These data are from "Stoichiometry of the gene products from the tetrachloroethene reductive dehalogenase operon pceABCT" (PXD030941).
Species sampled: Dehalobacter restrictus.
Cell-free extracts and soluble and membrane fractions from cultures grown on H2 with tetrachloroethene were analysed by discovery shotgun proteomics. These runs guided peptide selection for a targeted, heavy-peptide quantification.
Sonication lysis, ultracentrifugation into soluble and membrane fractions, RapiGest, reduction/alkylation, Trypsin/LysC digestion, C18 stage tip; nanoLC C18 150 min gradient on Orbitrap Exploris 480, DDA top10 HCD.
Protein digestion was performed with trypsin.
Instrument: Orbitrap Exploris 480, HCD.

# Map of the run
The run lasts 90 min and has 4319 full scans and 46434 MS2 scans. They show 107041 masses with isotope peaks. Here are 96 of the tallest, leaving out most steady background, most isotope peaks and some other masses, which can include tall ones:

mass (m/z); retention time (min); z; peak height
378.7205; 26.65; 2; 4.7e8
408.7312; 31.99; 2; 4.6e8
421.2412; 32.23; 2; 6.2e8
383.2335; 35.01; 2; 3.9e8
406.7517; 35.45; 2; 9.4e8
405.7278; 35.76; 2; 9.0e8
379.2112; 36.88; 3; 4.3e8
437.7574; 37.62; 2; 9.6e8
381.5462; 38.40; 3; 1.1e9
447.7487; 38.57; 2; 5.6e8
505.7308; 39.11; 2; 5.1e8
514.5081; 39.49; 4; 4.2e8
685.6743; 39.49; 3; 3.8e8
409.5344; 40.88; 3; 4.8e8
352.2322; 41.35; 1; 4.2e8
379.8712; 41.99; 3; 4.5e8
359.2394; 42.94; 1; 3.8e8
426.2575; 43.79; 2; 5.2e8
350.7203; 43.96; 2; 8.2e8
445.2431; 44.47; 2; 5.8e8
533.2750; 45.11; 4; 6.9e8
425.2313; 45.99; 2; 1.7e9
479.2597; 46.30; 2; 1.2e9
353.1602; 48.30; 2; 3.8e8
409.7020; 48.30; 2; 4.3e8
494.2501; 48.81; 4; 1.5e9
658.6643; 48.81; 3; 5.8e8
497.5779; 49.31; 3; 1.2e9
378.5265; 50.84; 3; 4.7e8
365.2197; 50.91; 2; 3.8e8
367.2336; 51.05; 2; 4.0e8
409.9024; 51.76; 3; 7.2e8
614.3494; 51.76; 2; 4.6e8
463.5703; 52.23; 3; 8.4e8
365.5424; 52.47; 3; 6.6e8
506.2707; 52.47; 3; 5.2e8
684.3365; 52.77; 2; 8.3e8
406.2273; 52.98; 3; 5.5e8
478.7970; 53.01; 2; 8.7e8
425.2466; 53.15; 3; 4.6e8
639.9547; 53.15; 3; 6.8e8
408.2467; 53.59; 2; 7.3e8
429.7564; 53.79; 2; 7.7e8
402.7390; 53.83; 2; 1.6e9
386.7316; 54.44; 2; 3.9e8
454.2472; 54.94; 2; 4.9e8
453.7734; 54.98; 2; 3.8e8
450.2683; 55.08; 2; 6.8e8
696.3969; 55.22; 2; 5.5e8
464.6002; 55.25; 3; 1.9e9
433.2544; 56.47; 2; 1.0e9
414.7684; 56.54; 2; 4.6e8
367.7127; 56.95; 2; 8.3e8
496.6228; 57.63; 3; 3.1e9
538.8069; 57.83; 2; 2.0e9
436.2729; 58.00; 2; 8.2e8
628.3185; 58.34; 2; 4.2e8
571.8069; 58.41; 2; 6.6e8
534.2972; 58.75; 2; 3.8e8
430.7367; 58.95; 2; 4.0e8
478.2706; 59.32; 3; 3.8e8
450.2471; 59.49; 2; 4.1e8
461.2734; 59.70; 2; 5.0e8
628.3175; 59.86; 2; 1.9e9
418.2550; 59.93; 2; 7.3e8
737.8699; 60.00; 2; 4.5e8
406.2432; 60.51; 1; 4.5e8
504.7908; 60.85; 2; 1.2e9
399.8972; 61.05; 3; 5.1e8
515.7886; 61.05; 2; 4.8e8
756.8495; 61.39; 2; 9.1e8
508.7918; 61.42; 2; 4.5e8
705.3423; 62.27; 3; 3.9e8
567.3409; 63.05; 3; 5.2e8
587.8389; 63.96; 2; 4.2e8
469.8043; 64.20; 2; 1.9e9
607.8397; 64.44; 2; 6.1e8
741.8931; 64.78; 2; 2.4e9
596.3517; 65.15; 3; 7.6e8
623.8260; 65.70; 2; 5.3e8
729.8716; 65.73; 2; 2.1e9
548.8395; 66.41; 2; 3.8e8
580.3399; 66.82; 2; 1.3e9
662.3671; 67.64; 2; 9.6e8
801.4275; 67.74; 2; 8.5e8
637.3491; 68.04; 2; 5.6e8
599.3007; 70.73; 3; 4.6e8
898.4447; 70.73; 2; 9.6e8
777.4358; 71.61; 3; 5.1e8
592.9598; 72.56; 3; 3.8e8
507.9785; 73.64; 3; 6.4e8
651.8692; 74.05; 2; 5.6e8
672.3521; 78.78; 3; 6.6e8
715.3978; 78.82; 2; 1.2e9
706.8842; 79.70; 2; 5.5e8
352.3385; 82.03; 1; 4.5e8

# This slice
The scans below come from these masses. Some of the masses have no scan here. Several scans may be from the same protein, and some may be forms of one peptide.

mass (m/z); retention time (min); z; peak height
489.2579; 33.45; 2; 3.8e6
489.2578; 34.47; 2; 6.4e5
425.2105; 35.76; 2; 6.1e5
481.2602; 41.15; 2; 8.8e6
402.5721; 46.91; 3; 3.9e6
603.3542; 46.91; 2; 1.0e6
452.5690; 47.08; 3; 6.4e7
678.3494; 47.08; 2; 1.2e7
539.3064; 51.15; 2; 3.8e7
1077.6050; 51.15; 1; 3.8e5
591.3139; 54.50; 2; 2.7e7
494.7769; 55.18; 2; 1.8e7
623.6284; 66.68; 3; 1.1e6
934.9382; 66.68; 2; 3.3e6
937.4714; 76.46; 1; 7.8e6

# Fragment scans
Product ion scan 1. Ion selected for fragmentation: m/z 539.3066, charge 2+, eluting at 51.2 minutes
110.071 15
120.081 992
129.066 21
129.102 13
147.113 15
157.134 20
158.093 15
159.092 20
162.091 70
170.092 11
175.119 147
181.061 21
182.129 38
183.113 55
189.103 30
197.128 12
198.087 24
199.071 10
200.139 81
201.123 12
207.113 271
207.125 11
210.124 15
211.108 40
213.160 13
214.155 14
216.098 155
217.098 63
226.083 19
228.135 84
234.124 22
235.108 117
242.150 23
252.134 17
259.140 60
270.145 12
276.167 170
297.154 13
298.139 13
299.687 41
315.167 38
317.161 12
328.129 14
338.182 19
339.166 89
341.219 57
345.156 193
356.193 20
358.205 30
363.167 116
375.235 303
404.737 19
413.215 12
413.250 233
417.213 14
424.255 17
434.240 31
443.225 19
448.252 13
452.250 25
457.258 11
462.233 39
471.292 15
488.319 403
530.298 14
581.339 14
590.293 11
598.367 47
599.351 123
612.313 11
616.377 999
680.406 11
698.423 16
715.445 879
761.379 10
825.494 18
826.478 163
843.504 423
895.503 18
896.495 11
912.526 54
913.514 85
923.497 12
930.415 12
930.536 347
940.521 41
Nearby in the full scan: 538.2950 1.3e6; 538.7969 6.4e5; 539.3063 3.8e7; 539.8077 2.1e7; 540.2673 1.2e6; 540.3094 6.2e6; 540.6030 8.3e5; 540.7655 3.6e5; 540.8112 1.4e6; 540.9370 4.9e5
First choice: FSQVQIVTR - 99%
Protein: Beta sliding clamp (dnaN, A0A857DEU1)
Fragment ions:
616.377	y5
120.081	imm. F
715.445	y6
843.504	y7
488.319	y4
930.536	y8
375.235	y3
207.113	a2
413.250	y7-18^2+
345.156	b3-18
276.167	y2
826.478	y7-17
216.098	int. SQ
175.119	y1
599.351	y5-17
235.108	b2
363.167	b3
913.514	y8-17
228.135	int. QV
200.139	int. QV-28
217.098	b2-18
259.140	y2-17
341.219	int. VQI
183.113	int. VT-18
912.526	y8-18
598.367	y5-18
299.687	y5-18^2+
462.233	b4
315.167	int. SQV
434.240	a4
358.205	y3-17
198.087	int. SQ-18
242.150	int. QI
356.193	int. QVQ
443.225	int. SQVQ
825.494	y7-18
698.423	y6-17
158.093	y1-17
471.292	y4-17
530.298	precursor-18^2+
214.155	int. QI-28
297.154	int. SQV-18
213.160	int. IV
201.123	int. VT
590.293	b5
457.258	y8-17^2+

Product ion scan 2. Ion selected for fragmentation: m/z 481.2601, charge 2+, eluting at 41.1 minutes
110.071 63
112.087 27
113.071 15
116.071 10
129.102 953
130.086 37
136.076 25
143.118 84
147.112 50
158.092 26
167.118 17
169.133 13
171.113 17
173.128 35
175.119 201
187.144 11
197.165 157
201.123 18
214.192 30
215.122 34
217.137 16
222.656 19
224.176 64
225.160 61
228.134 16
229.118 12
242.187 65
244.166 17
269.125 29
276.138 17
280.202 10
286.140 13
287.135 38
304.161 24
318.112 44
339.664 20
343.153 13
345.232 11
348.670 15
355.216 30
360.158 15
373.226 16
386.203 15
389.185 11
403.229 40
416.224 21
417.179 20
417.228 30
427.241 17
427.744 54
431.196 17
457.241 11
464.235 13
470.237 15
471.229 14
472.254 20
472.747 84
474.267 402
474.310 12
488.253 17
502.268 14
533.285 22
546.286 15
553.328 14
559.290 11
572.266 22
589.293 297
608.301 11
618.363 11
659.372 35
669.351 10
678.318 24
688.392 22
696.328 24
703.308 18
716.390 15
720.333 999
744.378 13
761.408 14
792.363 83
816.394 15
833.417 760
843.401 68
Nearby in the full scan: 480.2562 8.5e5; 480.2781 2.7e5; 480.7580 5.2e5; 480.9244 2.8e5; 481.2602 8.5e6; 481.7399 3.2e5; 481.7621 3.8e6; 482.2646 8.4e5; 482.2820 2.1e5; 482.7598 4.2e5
First choice: KLMDAVER - 99%
Protein: Beta sliding clamp (dnaN, A0A857DEU1)
Fragment ions:
720.333	y6
833.417	y7
474.267	y4
589.293	y5
175.119	y1
143.118	int. AV-28
472.747	precursor-17^2+
242.187	b2
224.176	b2-18
225.160	b2-17
318.112	int. MDA
403.229	y3
287.135	y2-17
214.192	a2
355.216	b3-18
112.087	imm. R-17
158.092	y1-17
304.161	y2
572.266	y5-17
472.254	precursor-18^2+
417.179	int. MDAV
703.308	y6-17
201.123	int. VE-28
431.196	int. LMDA
488.253	b4
171.113	int. AV
373.226	b3
360.158	int. LMD
386.203	y3-17
816.394	y7-17
471.229	b4-17
286.140	int. DAV
229.118	int. VE
457.241	y4-17
345.232	a3
559.290	b5

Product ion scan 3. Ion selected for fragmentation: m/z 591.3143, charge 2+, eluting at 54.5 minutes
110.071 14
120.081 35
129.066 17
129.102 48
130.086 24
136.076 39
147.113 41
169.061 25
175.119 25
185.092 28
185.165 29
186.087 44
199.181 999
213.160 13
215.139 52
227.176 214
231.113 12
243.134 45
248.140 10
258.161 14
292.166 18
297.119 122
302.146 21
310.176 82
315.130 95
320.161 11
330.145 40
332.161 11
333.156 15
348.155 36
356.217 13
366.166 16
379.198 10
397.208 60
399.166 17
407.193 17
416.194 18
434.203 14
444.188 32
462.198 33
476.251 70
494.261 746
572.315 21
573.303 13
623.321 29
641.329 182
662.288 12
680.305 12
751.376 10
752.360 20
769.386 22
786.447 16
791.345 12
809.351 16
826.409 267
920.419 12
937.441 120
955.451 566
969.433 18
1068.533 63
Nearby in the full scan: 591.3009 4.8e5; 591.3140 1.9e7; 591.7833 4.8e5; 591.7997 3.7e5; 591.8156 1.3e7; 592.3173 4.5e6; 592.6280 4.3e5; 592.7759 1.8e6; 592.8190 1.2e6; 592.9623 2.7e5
First choice: LIEGQFPSYK - 99%
Protein: Beta sliding clamp (dnaN, A0A857DEU1)
Fragment ions:
199.181	a2
494.261	y4
955.451	y8
826.409	y7
227.176	b2
641.329	y5
297.119	int. EGQ-18
937.441	y8-18
315.130	int. EGQ
310.176	y2
476.251	y4-18
1068.533	y9
397.208	y3
215.139	int. IE-28
129.102	y1-18
243.134	int. IE
186.087	int. GQ
147.113	y1
330.145	int. PSY-18
136.076	imm. Y
348.155	int. PSY
120.081	imm. F
462.198	int. EGQF
623.321	y5-18
185.092	int. PS
130.086	y1-17
769.386	y6
752.360	y6-17
292.166	y2-18
333.156	int. GQF
356.217	b3
332.161	int. FPS
379.198	y3-18
751.376	y6-18

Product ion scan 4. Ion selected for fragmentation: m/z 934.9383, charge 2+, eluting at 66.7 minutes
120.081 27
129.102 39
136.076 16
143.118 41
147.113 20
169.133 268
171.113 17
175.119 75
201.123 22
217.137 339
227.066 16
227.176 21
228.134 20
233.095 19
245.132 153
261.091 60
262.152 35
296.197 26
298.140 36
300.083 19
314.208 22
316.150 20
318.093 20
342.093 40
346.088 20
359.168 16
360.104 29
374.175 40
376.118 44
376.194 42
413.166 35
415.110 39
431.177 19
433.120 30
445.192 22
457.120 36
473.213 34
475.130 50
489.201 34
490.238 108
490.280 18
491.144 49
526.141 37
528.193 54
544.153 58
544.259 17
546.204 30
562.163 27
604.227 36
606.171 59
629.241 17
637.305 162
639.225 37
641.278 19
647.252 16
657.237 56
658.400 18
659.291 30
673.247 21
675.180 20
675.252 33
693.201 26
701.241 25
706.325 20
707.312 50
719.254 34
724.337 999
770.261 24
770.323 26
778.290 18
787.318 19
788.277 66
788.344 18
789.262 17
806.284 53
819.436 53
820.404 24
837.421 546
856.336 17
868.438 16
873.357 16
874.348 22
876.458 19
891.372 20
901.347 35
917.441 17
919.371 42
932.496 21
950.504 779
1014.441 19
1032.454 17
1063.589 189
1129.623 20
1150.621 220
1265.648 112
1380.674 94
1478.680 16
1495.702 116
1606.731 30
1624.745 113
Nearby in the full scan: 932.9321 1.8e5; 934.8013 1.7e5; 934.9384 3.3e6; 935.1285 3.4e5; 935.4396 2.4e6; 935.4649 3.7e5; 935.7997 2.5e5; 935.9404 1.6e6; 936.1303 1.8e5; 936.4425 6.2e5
First choice: LMEDDDSILISFNNSR - 99%
Protein: Beta sliding clamp (dnaN, A0A857DEU1)
Fragment ions:
724.337	y6
950.504	y8
837.421	y7
217.137	a2
1150.621	y10
1063.589	y9
637.305	y5
245.132	b2
1495.702	y13
1624.745	y14
1265.648	y11
490.238	y4
1380.674	y12
175.119	y1
788.277	b7-18
261.091	int. ME
806.284	b7
707.312	y6-17
475.130	int. EDDD
491.144	int. MEDD
376.118	int. MED
919.371	b8
376.194	y3
374.175	b3
342.093	int. EDD-18
298.140	int. DSI-18
604.227	b5
262.152	y2
473.213	y4-17
489.201	b4
719.254	b6
433.120	int. DDDS
1606.731	y14-18
360.104	int. EDD
120.081	imm. F
296.197	int. SIL-18
701.241	b6-18
314.208	int. SIL
201.123	int. SI
932.496	y8-18
227.176	int. IL
706.325	y6-18
346.088	int. DDD
318.093	int. DDS
316.150	int. DSI
891.372	a8
300.083	int. DDS-18
431.177	int. DDSI
233.095	int. ME-28
1014.441	b9-18
778.290	a7
1032.454	b9
359.168	y3-17
1478.680	y13-17

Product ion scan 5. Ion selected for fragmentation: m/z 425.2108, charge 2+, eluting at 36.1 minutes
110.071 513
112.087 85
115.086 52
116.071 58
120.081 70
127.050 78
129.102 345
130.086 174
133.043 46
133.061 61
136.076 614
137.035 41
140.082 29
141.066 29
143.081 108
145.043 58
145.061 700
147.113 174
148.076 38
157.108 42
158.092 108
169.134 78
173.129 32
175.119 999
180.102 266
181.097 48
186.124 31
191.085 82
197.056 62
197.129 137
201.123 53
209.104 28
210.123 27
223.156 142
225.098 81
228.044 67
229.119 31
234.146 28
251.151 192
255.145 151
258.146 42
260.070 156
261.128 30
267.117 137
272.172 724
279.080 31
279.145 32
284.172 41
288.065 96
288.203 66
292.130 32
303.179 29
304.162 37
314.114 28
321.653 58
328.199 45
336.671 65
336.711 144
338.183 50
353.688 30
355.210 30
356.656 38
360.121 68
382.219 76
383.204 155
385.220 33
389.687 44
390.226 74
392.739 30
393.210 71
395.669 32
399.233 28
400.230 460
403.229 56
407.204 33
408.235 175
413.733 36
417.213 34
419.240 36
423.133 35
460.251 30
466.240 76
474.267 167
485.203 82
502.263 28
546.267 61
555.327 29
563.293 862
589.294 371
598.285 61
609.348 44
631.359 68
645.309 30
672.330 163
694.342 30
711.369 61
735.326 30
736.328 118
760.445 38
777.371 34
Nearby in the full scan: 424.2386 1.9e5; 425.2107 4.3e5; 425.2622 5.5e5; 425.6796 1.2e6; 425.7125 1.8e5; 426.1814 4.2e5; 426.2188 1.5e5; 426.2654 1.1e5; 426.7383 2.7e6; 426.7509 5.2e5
Compared with scan 2, this peptide measures about 112.10 Da lighter. Recurring here: that scan's y1, y2, y3, y4 and y5. Moved by the same mass: scan 2's b3 to 261.128 (b2 here).
First choice: LM(ox)DAVER - 99%
Protein: Beta sliding clamp (dnaN, A0A857DEU1)
Fragment ions:
175.119	y1
589.294	y5
474.267	y4
672.330	y6-64
197.129	b2-64
736.328	y6
158.092	y1-17
112.087	imm. R-17
393.210	precursor-64^2+
403.229	y3
157.108	y1-18
304.162	y2
385.220	y3-18
261.128	b2

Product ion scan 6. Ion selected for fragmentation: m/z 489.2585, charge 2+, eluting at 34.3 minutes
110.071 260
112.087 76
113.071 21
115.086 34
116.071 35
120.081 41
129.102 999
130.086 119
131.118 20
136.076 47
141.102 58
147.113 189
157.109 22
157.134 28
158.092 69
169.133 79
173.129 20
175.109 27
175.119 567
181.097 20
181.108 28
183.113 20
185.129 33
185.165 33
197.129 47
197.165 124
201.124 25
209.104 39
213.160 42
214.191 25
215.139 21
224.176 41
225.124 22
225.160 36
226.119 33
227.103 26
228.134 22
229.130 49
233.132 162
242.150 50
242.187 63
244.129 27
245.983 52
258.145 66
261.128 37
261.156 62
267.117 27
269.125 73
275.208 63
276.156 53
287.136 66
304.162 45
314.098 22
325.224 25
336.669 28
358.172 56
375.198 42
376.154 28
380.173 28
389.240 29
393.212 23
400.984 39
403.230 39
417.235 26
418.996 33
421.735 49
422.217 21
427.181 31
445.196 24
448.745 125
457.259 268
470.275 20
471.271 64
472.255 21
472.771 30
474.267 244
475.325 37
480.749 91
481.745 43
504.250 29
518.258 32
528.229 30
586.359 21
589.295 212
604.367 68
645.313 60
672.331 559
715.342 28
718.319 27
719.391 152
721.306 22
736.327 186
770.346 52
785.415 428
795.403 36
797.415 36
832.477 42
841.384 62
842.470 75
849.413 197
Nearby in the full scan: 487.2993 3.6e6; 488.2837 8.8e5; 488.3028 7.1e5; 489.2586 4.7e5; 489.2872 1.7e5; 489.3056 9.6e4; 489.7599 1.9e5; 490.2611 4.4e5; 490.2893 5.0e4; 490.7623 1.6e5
Relative to scan 2, the neutral mass is about 16.00 Da heavier. Recurring here: scan 2's b2, y1, y2, y3, y4 and y5. Shifted by that mass: scan 2's b4 to 504.250, y6 to 736.327, y7 to 849.413.
First choice: KLM(ox)DAVER - 99%
Protein: Beta sliding clamp (dnaN, A0A857DEU1)
Fragment ions:
175.119	y1
672.331	y6-64
785.415	y7-64
457.259	precursor-64^2+
474.267	y4
589.295	y5
849.413	y7
736.327	y6
480.749	precursor-17^2+
112.087	imm. R-17
158.092	y1-17
287.136	y2-17
242.187	b2
304.162	y2
224.176	b2-18
403.230	y3
225.160	b2-17
504.250	b4
376.154	int. LM(ox)D
718.319	y6-18
325.224	b3-64
214.191	a2
157.109	y1-18

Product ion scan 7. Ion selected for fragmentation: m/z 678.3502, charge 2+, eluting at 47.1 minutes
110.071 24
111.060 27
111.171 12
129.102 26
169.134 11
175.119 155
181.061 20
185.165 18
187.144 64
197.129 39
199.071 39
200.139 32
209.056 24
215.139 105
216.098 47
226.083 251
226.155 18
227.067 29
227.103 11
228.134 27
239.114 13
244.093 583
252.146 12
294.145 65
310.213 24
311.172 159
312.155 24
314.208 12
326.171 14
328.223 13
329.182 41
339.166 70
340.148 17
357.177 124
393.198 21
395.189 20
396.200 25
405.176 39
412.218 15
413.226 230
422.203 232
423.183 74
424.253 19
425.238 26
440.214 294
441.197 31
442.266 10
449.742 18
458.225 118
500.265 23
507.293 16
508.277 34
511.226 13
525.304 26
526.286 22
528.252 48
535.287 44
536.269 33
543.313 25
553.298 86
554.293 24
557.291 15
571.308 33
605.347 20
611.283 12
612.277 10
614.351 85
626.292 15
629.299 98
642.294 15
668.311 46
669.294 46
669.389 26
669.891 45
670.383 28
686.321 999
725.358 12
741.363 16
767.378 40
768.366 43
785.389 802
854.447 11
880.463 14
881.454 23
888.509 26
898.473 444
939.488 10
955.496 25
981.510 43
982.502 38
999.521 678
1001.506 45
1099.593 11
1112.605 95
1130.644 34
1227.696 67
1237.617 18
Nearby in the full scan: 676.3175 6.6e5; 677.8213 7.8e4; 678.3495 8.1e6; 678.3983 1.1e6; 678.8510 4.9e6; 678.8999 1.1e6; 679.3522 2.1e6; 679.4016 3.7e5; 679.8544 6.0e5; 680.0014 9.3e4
First choice: ENITLVGTDTHR - 99%
Protein: Beta sliding clamp (dnaN, A0A857DEU1)
Fragment ions:
686.321	y6
785.389	y7
999.521	y9
244.093	b2
898.473	y8
440.214	b4-18
226.083	b2-18
413.226	y3
175.119	y1
357.177	b3
458.225	b4
215.139	int. IT
629.299	y5
1112.605	y10
553.298	b5-18
339.166	b3-18
187.144	int. IT-28
528.252	y4
216.098	a2
669.294	y6-17
668.311	y6-18
768.366	y7-17
981.510	y9-18
329.182	a3
767.378	y7-18
197.129	int. IT-18
982.502	y9-17
571.308	b5
200.139	int. NI-28
441.197	b4-17
227.067	b2-17
670.383	b6
228.134	int. NI
396.200	y3-17
543.313	a5
310.213	int. ITL-18
110.071	imm. H
881.454	y8-17
500.265	y9^2+
393.198	y7^2+
449.742	y8^2+
340.148	b3-17
880.463	y8-18
328.223	int. ITL
511.226	y4-17
239.114	int. TH
314.208	int. TLV
611.283	y5-18
612.277	y5-17
442.266	int. NITL

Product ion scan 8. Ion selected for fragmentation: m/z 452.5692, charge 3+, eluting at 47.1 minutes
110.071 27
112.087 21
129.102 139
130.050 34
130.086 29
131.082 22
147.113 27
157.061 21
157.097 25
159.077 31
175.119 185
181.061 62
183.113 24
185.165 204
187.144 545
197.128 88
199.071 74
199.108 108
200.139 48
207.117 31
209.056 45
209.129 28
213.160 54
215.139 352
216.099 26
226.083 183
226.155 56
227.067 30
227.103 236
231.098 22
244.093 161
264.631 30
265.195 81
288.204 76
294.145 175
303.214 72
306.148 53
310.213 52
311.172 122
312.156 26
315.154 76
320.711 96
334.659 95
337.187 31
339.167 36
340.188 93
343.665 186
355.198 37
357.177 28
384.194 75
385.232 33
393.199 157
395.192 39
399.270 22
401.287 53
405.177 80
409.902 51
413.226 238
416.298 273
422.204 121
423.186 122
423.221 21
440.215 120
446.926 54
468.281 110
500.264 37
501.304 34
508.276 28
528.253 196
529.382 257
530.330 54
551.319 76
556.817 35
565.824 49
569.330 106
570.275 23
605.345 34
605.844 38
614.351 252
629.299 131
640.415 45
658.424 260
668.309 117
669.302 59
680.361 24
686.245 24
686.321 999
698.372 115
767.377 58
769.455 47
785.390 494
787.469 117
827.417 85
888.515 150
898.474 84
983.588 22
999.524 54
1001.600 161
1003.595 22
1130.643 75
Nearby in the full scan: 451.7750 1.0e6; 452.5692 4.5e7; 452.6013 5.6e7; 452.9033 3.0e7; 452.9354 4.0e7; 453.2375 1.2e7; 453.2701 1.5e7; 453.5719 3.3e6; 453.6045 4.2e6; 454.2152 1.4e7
Same neutral mass as scan 7, in a different charge state and at about the same time. The peaks in common include that scan's y4, y5, y6, y7, y7^2+, y8, y9 and y9^2+.
First choice: ENITLVGTDTHR - 99%
Protein: Beta sliding clamp (dnaN, A0A857DEU1)
Fragment ions:
686.321	y6
785.390	y7
413.226	y3
528.253	y4
343.665	y6^2+
175.119	y1
226.083	b2-18
244.093	b2
393.199	y7^2+
629.299	y5
440.215	b4-18
668.309	y6-18
334.659	y6-18^2+
898.474	y8
315.154	y5^2+
384.194	y7-18^2+
669.302	y6-17
767.377	y7-18
999.524	y9
306.148	y5-18^2+
500.264	y9^2+
339.167	b3-18
207.117	y3^2+
227.067	b2-17
264.631	y4^2+
357.177	b3
110.071	imm. H
216.099	a2
112.087	imm. R-17
Likely also present: KPELTEELIRK (3+, m/z 452.60): y1 147.113, b2 226.155, y2 303.214, b3 355.198, y3 416.298, b4 468.281, y4 529.382, b5 569.330, y5 658.424, b6 698.372, y6 787.469, b7 827.417, y7 888.515, y8 1001.600, y9 1130.643

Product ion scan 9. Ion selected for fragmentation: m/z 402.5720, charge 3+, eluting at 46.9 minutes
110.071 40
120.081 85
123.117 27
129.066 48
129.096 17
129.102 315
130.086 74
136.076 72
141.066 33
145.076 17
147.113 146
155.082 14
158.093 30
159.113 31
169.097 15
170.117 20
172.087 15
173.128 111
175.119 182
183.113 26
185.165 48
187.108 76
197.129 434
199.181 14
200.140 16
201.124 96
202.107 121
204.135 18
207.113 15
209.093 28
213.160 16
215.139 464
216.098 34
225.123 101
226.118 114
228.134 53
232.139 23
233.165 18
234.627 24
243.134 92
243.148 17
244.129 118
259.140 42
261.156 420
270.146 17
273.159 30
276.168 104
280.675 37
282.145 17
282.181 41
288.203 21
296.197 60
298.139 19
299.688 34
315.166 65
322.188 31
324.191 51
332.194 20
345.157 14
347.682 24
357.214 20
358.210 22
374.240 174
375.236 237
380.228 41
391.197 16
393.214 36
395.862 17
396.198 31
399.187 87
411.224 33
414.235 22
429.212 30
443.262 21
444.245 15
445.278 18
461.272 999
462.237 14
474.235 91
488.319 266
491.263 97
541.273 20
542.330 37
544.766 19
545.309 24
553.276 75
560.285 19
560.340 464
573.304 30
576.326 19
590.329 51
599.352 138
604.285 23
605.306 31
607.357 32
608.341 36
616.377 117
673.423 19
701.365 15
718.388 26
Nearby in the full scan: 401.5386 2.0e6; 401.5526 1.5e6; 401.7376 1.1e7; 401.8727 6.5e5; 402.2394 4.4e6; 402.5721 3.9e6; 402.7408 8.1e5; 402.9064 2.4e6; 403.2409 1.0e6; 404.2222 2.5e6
Compared with scan 1, the neutral mass is about 128.10 Da heavier. The peaks in common include scan 1's y1, y3, y4 and y5. Shifted by that mass: that scan's b3 to 491.263 (b4 here), b4 to 590.329 (b5 here), b5 to 718.388 (b6 here).
First choice: KFSQVQIVTR - 99%
Protein: Beta sliding clamp (dnaN, A0A857DEU1)
Fragment ions:
488.319	y4
375.236	y3
175.119	y1
599.352	y5-17
616.377	y5
276.168	b2
491.263	b4
474.235	b4-17
120.081	imm. F
315.166	int. SQV
590.329	b5
299.688	y5-18^2+
573.304	b5-17
158.093	y1-17
718.388	b6
358.210	y3-17
701.365	b6-17
462.237	int. FSQV

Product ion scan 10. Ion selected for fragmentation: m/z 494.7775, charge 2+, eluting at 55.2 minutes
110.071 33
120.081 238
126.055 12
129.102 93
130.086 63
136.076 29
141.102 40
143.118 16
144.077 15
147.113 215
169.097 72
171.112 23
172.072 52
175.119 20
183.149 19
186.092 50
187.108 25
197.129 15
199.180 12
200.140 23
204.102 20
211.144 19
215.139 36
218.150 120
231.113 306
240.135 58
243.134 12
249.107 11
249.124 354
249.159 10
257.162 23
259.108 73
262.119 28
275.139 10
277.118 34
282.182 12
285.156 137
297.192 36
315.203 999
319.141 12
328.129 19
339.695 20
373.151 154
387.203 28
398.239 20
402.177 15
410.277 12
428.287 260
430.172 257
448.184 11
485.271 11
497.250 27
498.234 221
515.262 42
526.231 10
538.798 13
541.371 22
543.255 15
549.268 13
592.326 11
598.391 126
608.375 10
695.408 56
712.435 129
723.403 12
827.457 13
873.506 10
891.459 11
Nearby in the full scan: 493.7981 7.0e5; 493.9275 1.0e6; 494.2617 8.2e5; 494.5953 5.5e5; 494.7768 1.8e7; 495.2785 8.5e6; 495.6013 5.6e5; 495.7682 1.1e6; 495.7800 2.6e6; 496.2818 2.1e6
First choice: EFNGIIPAK - 99%
Protein: Beta sliding clamp (dnaN, A0A857DEU1)
Fragment ions:
315.203	y3
249.124	a2
428.287	y4
430.172	b4-18
120.081	imm. F
147.113	y1
373.151	b3-18
285.156	int. NGI
712.435	y7
598.391	y6
218.150	y2
129.102	y1-18
259.108	b2-18
169.097	int. PA
130.086	y1-17
695.408	y7-17
172.072	int. NG
141.102	int. PA-28
297.192	y3-18
277.118	b2
262.119	int. FN
171.112	int. GI
200.140	y2-18
541.371	y5
398.239	int. NGII
211.144	int. IP
183.149	int. IP-28
143.118	int. GI-28
543.255	b5-18
144.077	int. NG-28
282.182	int. IPA
319.141	int. FNG
410.277	y4-18
448.184	b4

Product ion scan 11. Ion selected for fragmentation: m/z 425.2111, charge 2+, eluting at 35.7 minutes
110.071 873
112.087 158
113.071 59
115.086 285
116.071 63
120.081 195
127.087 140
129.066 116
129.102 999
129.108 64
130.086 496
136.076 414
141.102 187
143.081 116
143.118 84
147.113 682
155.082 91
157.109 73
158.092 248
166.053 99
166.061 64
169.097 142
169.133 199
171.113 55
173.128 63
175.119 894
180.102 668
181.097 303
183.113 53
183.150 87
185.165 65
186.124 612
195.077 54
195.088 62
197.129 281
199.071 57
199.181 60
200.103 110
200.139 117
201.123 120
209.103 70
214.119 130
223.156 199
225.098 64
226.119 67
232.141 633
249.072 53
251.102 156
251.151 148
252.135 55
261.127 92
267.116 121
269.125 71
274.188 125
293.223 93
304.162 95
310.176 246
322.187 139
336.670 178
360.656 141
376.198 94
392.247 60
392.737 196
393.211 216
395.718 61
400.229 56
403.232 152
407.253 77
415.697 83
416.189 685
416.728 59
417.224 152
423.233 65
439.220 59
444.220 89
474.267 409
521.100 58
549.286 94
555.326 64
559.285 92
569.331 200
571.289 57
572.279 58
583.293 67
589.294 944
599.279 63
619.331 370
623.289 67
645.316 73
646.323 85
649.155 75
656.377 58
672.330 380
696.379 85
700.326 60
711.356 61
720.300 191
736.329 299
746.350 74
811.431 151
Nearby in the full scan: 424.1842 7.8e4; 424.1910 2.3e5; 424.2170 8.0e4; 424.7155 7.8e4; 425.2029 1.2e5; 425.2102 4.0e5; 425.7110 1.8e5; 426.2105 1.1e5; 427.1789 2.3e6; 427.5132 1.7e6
The same precursor as scan 5 and at about the same time. Shared peaks include that scan's b2, y1, y2, y3, y4, y5 and y6.
First choice: LM(ox)DAVER - 99%
Protein: Beta sliding clamp (dnaN, A0A857DEU1)
Fragment ions:
589.294	y5
175.119	y1
474.267	y4
672.330	y6-64
736.329	y6
197.129	b2-64
158.092	y1-17
393.211	precursor-64^2+
112.087	imm. R-17
403.232	y3
304.162	y2
261.127	b2
157.109	y1-18
571.289	y5-18

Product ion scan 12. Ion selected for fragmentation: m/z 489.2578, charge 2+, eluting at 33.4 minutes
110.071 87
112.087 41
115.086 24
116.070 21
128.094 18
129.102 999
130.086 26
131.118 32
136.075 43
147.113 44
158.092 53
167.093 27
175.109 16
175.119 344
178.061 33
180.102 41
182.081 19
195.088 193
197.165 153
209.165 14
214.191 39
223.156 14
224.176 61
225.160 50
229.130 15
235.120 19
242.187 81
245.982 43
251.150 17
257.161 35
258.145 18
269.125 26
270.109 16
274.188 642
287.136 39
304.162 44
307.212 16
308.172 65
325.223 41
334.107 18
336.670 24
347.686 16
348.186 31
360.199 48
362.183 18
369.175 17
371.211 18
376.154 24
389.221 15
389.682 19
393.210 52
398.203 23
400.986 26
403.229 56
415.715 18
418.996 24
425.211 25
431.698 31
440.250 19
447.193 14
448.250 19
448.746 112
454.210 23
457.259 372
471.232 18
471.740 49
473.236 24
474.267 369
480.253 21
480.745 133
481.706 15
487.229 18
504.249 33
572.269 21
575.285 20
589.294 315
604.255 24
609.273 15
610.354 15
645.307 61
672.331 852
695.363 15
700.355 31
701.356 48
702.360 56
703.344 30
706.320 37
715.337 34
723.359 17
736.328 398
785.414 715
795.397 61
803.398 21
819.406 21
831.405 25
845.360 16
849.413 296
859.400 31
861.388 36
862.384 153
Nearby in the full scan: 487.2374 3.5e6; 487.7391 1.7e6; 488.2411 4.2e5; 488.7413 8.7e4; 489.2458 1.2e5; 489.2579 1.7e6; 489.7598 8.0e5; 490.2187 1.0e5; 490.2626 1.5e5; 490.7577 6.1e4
The same precursor as scan 6. Shared peaks include that scan's b4, y1, y2, y3, y4, y5, y6 and y7.
First choice: KLM(ox)DAVER - 99%
Protein: Beta sliding clamp (dnaN, A0A857DEU1)
Fragment ions:
672.331	y6-64
785.414	y7-64
736.328	y6
457.259	precursor-64^2+
474.267	y4
175.119	y1
589.294	y5
849.413	y7
480.745	precursor-17^2+
242.187	b2
224.176	b2-18
403.229	y3
158.092	y1-17
393.210	y7-64^2+
225.160	b2-17
304.162	y2
325.223	b3-64
112.087	imm. R-17
287.136	y2-17
214.191	a2
504.249	b4
831.405	y7-18
425.211	y7^2+
376.154	int. LM(ox)D
803.398	b7
480.253	precursor-18^2+
572.269	y5-17
575.285	b5
440.250	b4-64
334.107	int. M(ox)DA
371.211	b3-18
389.221	b3
610.354	b6-64
447.193	int. LM(ox)DA

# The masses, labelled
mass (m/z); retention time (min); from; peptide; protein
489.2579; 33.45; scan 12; KLM(ox)DAVER; dnaN
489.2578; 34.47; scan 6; KLM(ox)DAVER; dnaN
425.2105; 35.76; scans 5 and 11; LM(ox)DAVER; dnaN
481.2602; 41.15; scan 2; KLMDAVER; dnaN
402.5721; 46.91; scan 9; KFSQVQIVTR; dnaN
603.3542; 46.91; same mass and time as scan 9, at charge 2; KFSQVQIVTR; dnaN
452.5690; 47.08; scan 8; ENITLVGTDTHR; dnaN
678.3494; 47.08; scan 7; ENITLVGTDTHR; dnaN
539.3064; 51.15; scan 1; FSQVQIVTR; dnaN
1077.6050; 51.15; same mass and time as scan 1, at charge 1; FSQVQIVTR; dnaN
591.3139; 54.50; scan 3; LIEGQFPSYK; dnaN
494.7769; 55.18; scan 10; EFNGIIPAK; dnaN
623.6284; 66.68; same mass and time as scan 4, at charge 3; LMEDDDSILISFNNSR; dnaN
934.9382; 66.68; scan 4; LMEDDDSILISFNNSR; dnaN
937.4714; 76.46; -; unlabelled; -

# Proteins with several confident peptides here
- Scans 1, 2, 3, 4, 5, 6, 7, 8, 9, 10, 11 and 12: 8 peptides of Beta sliding clamp (dnaN, A0A857DEU1). These scans cover residues 163-174, 188-196, 204-219, 223-242 and 259-266 of its 365 residues.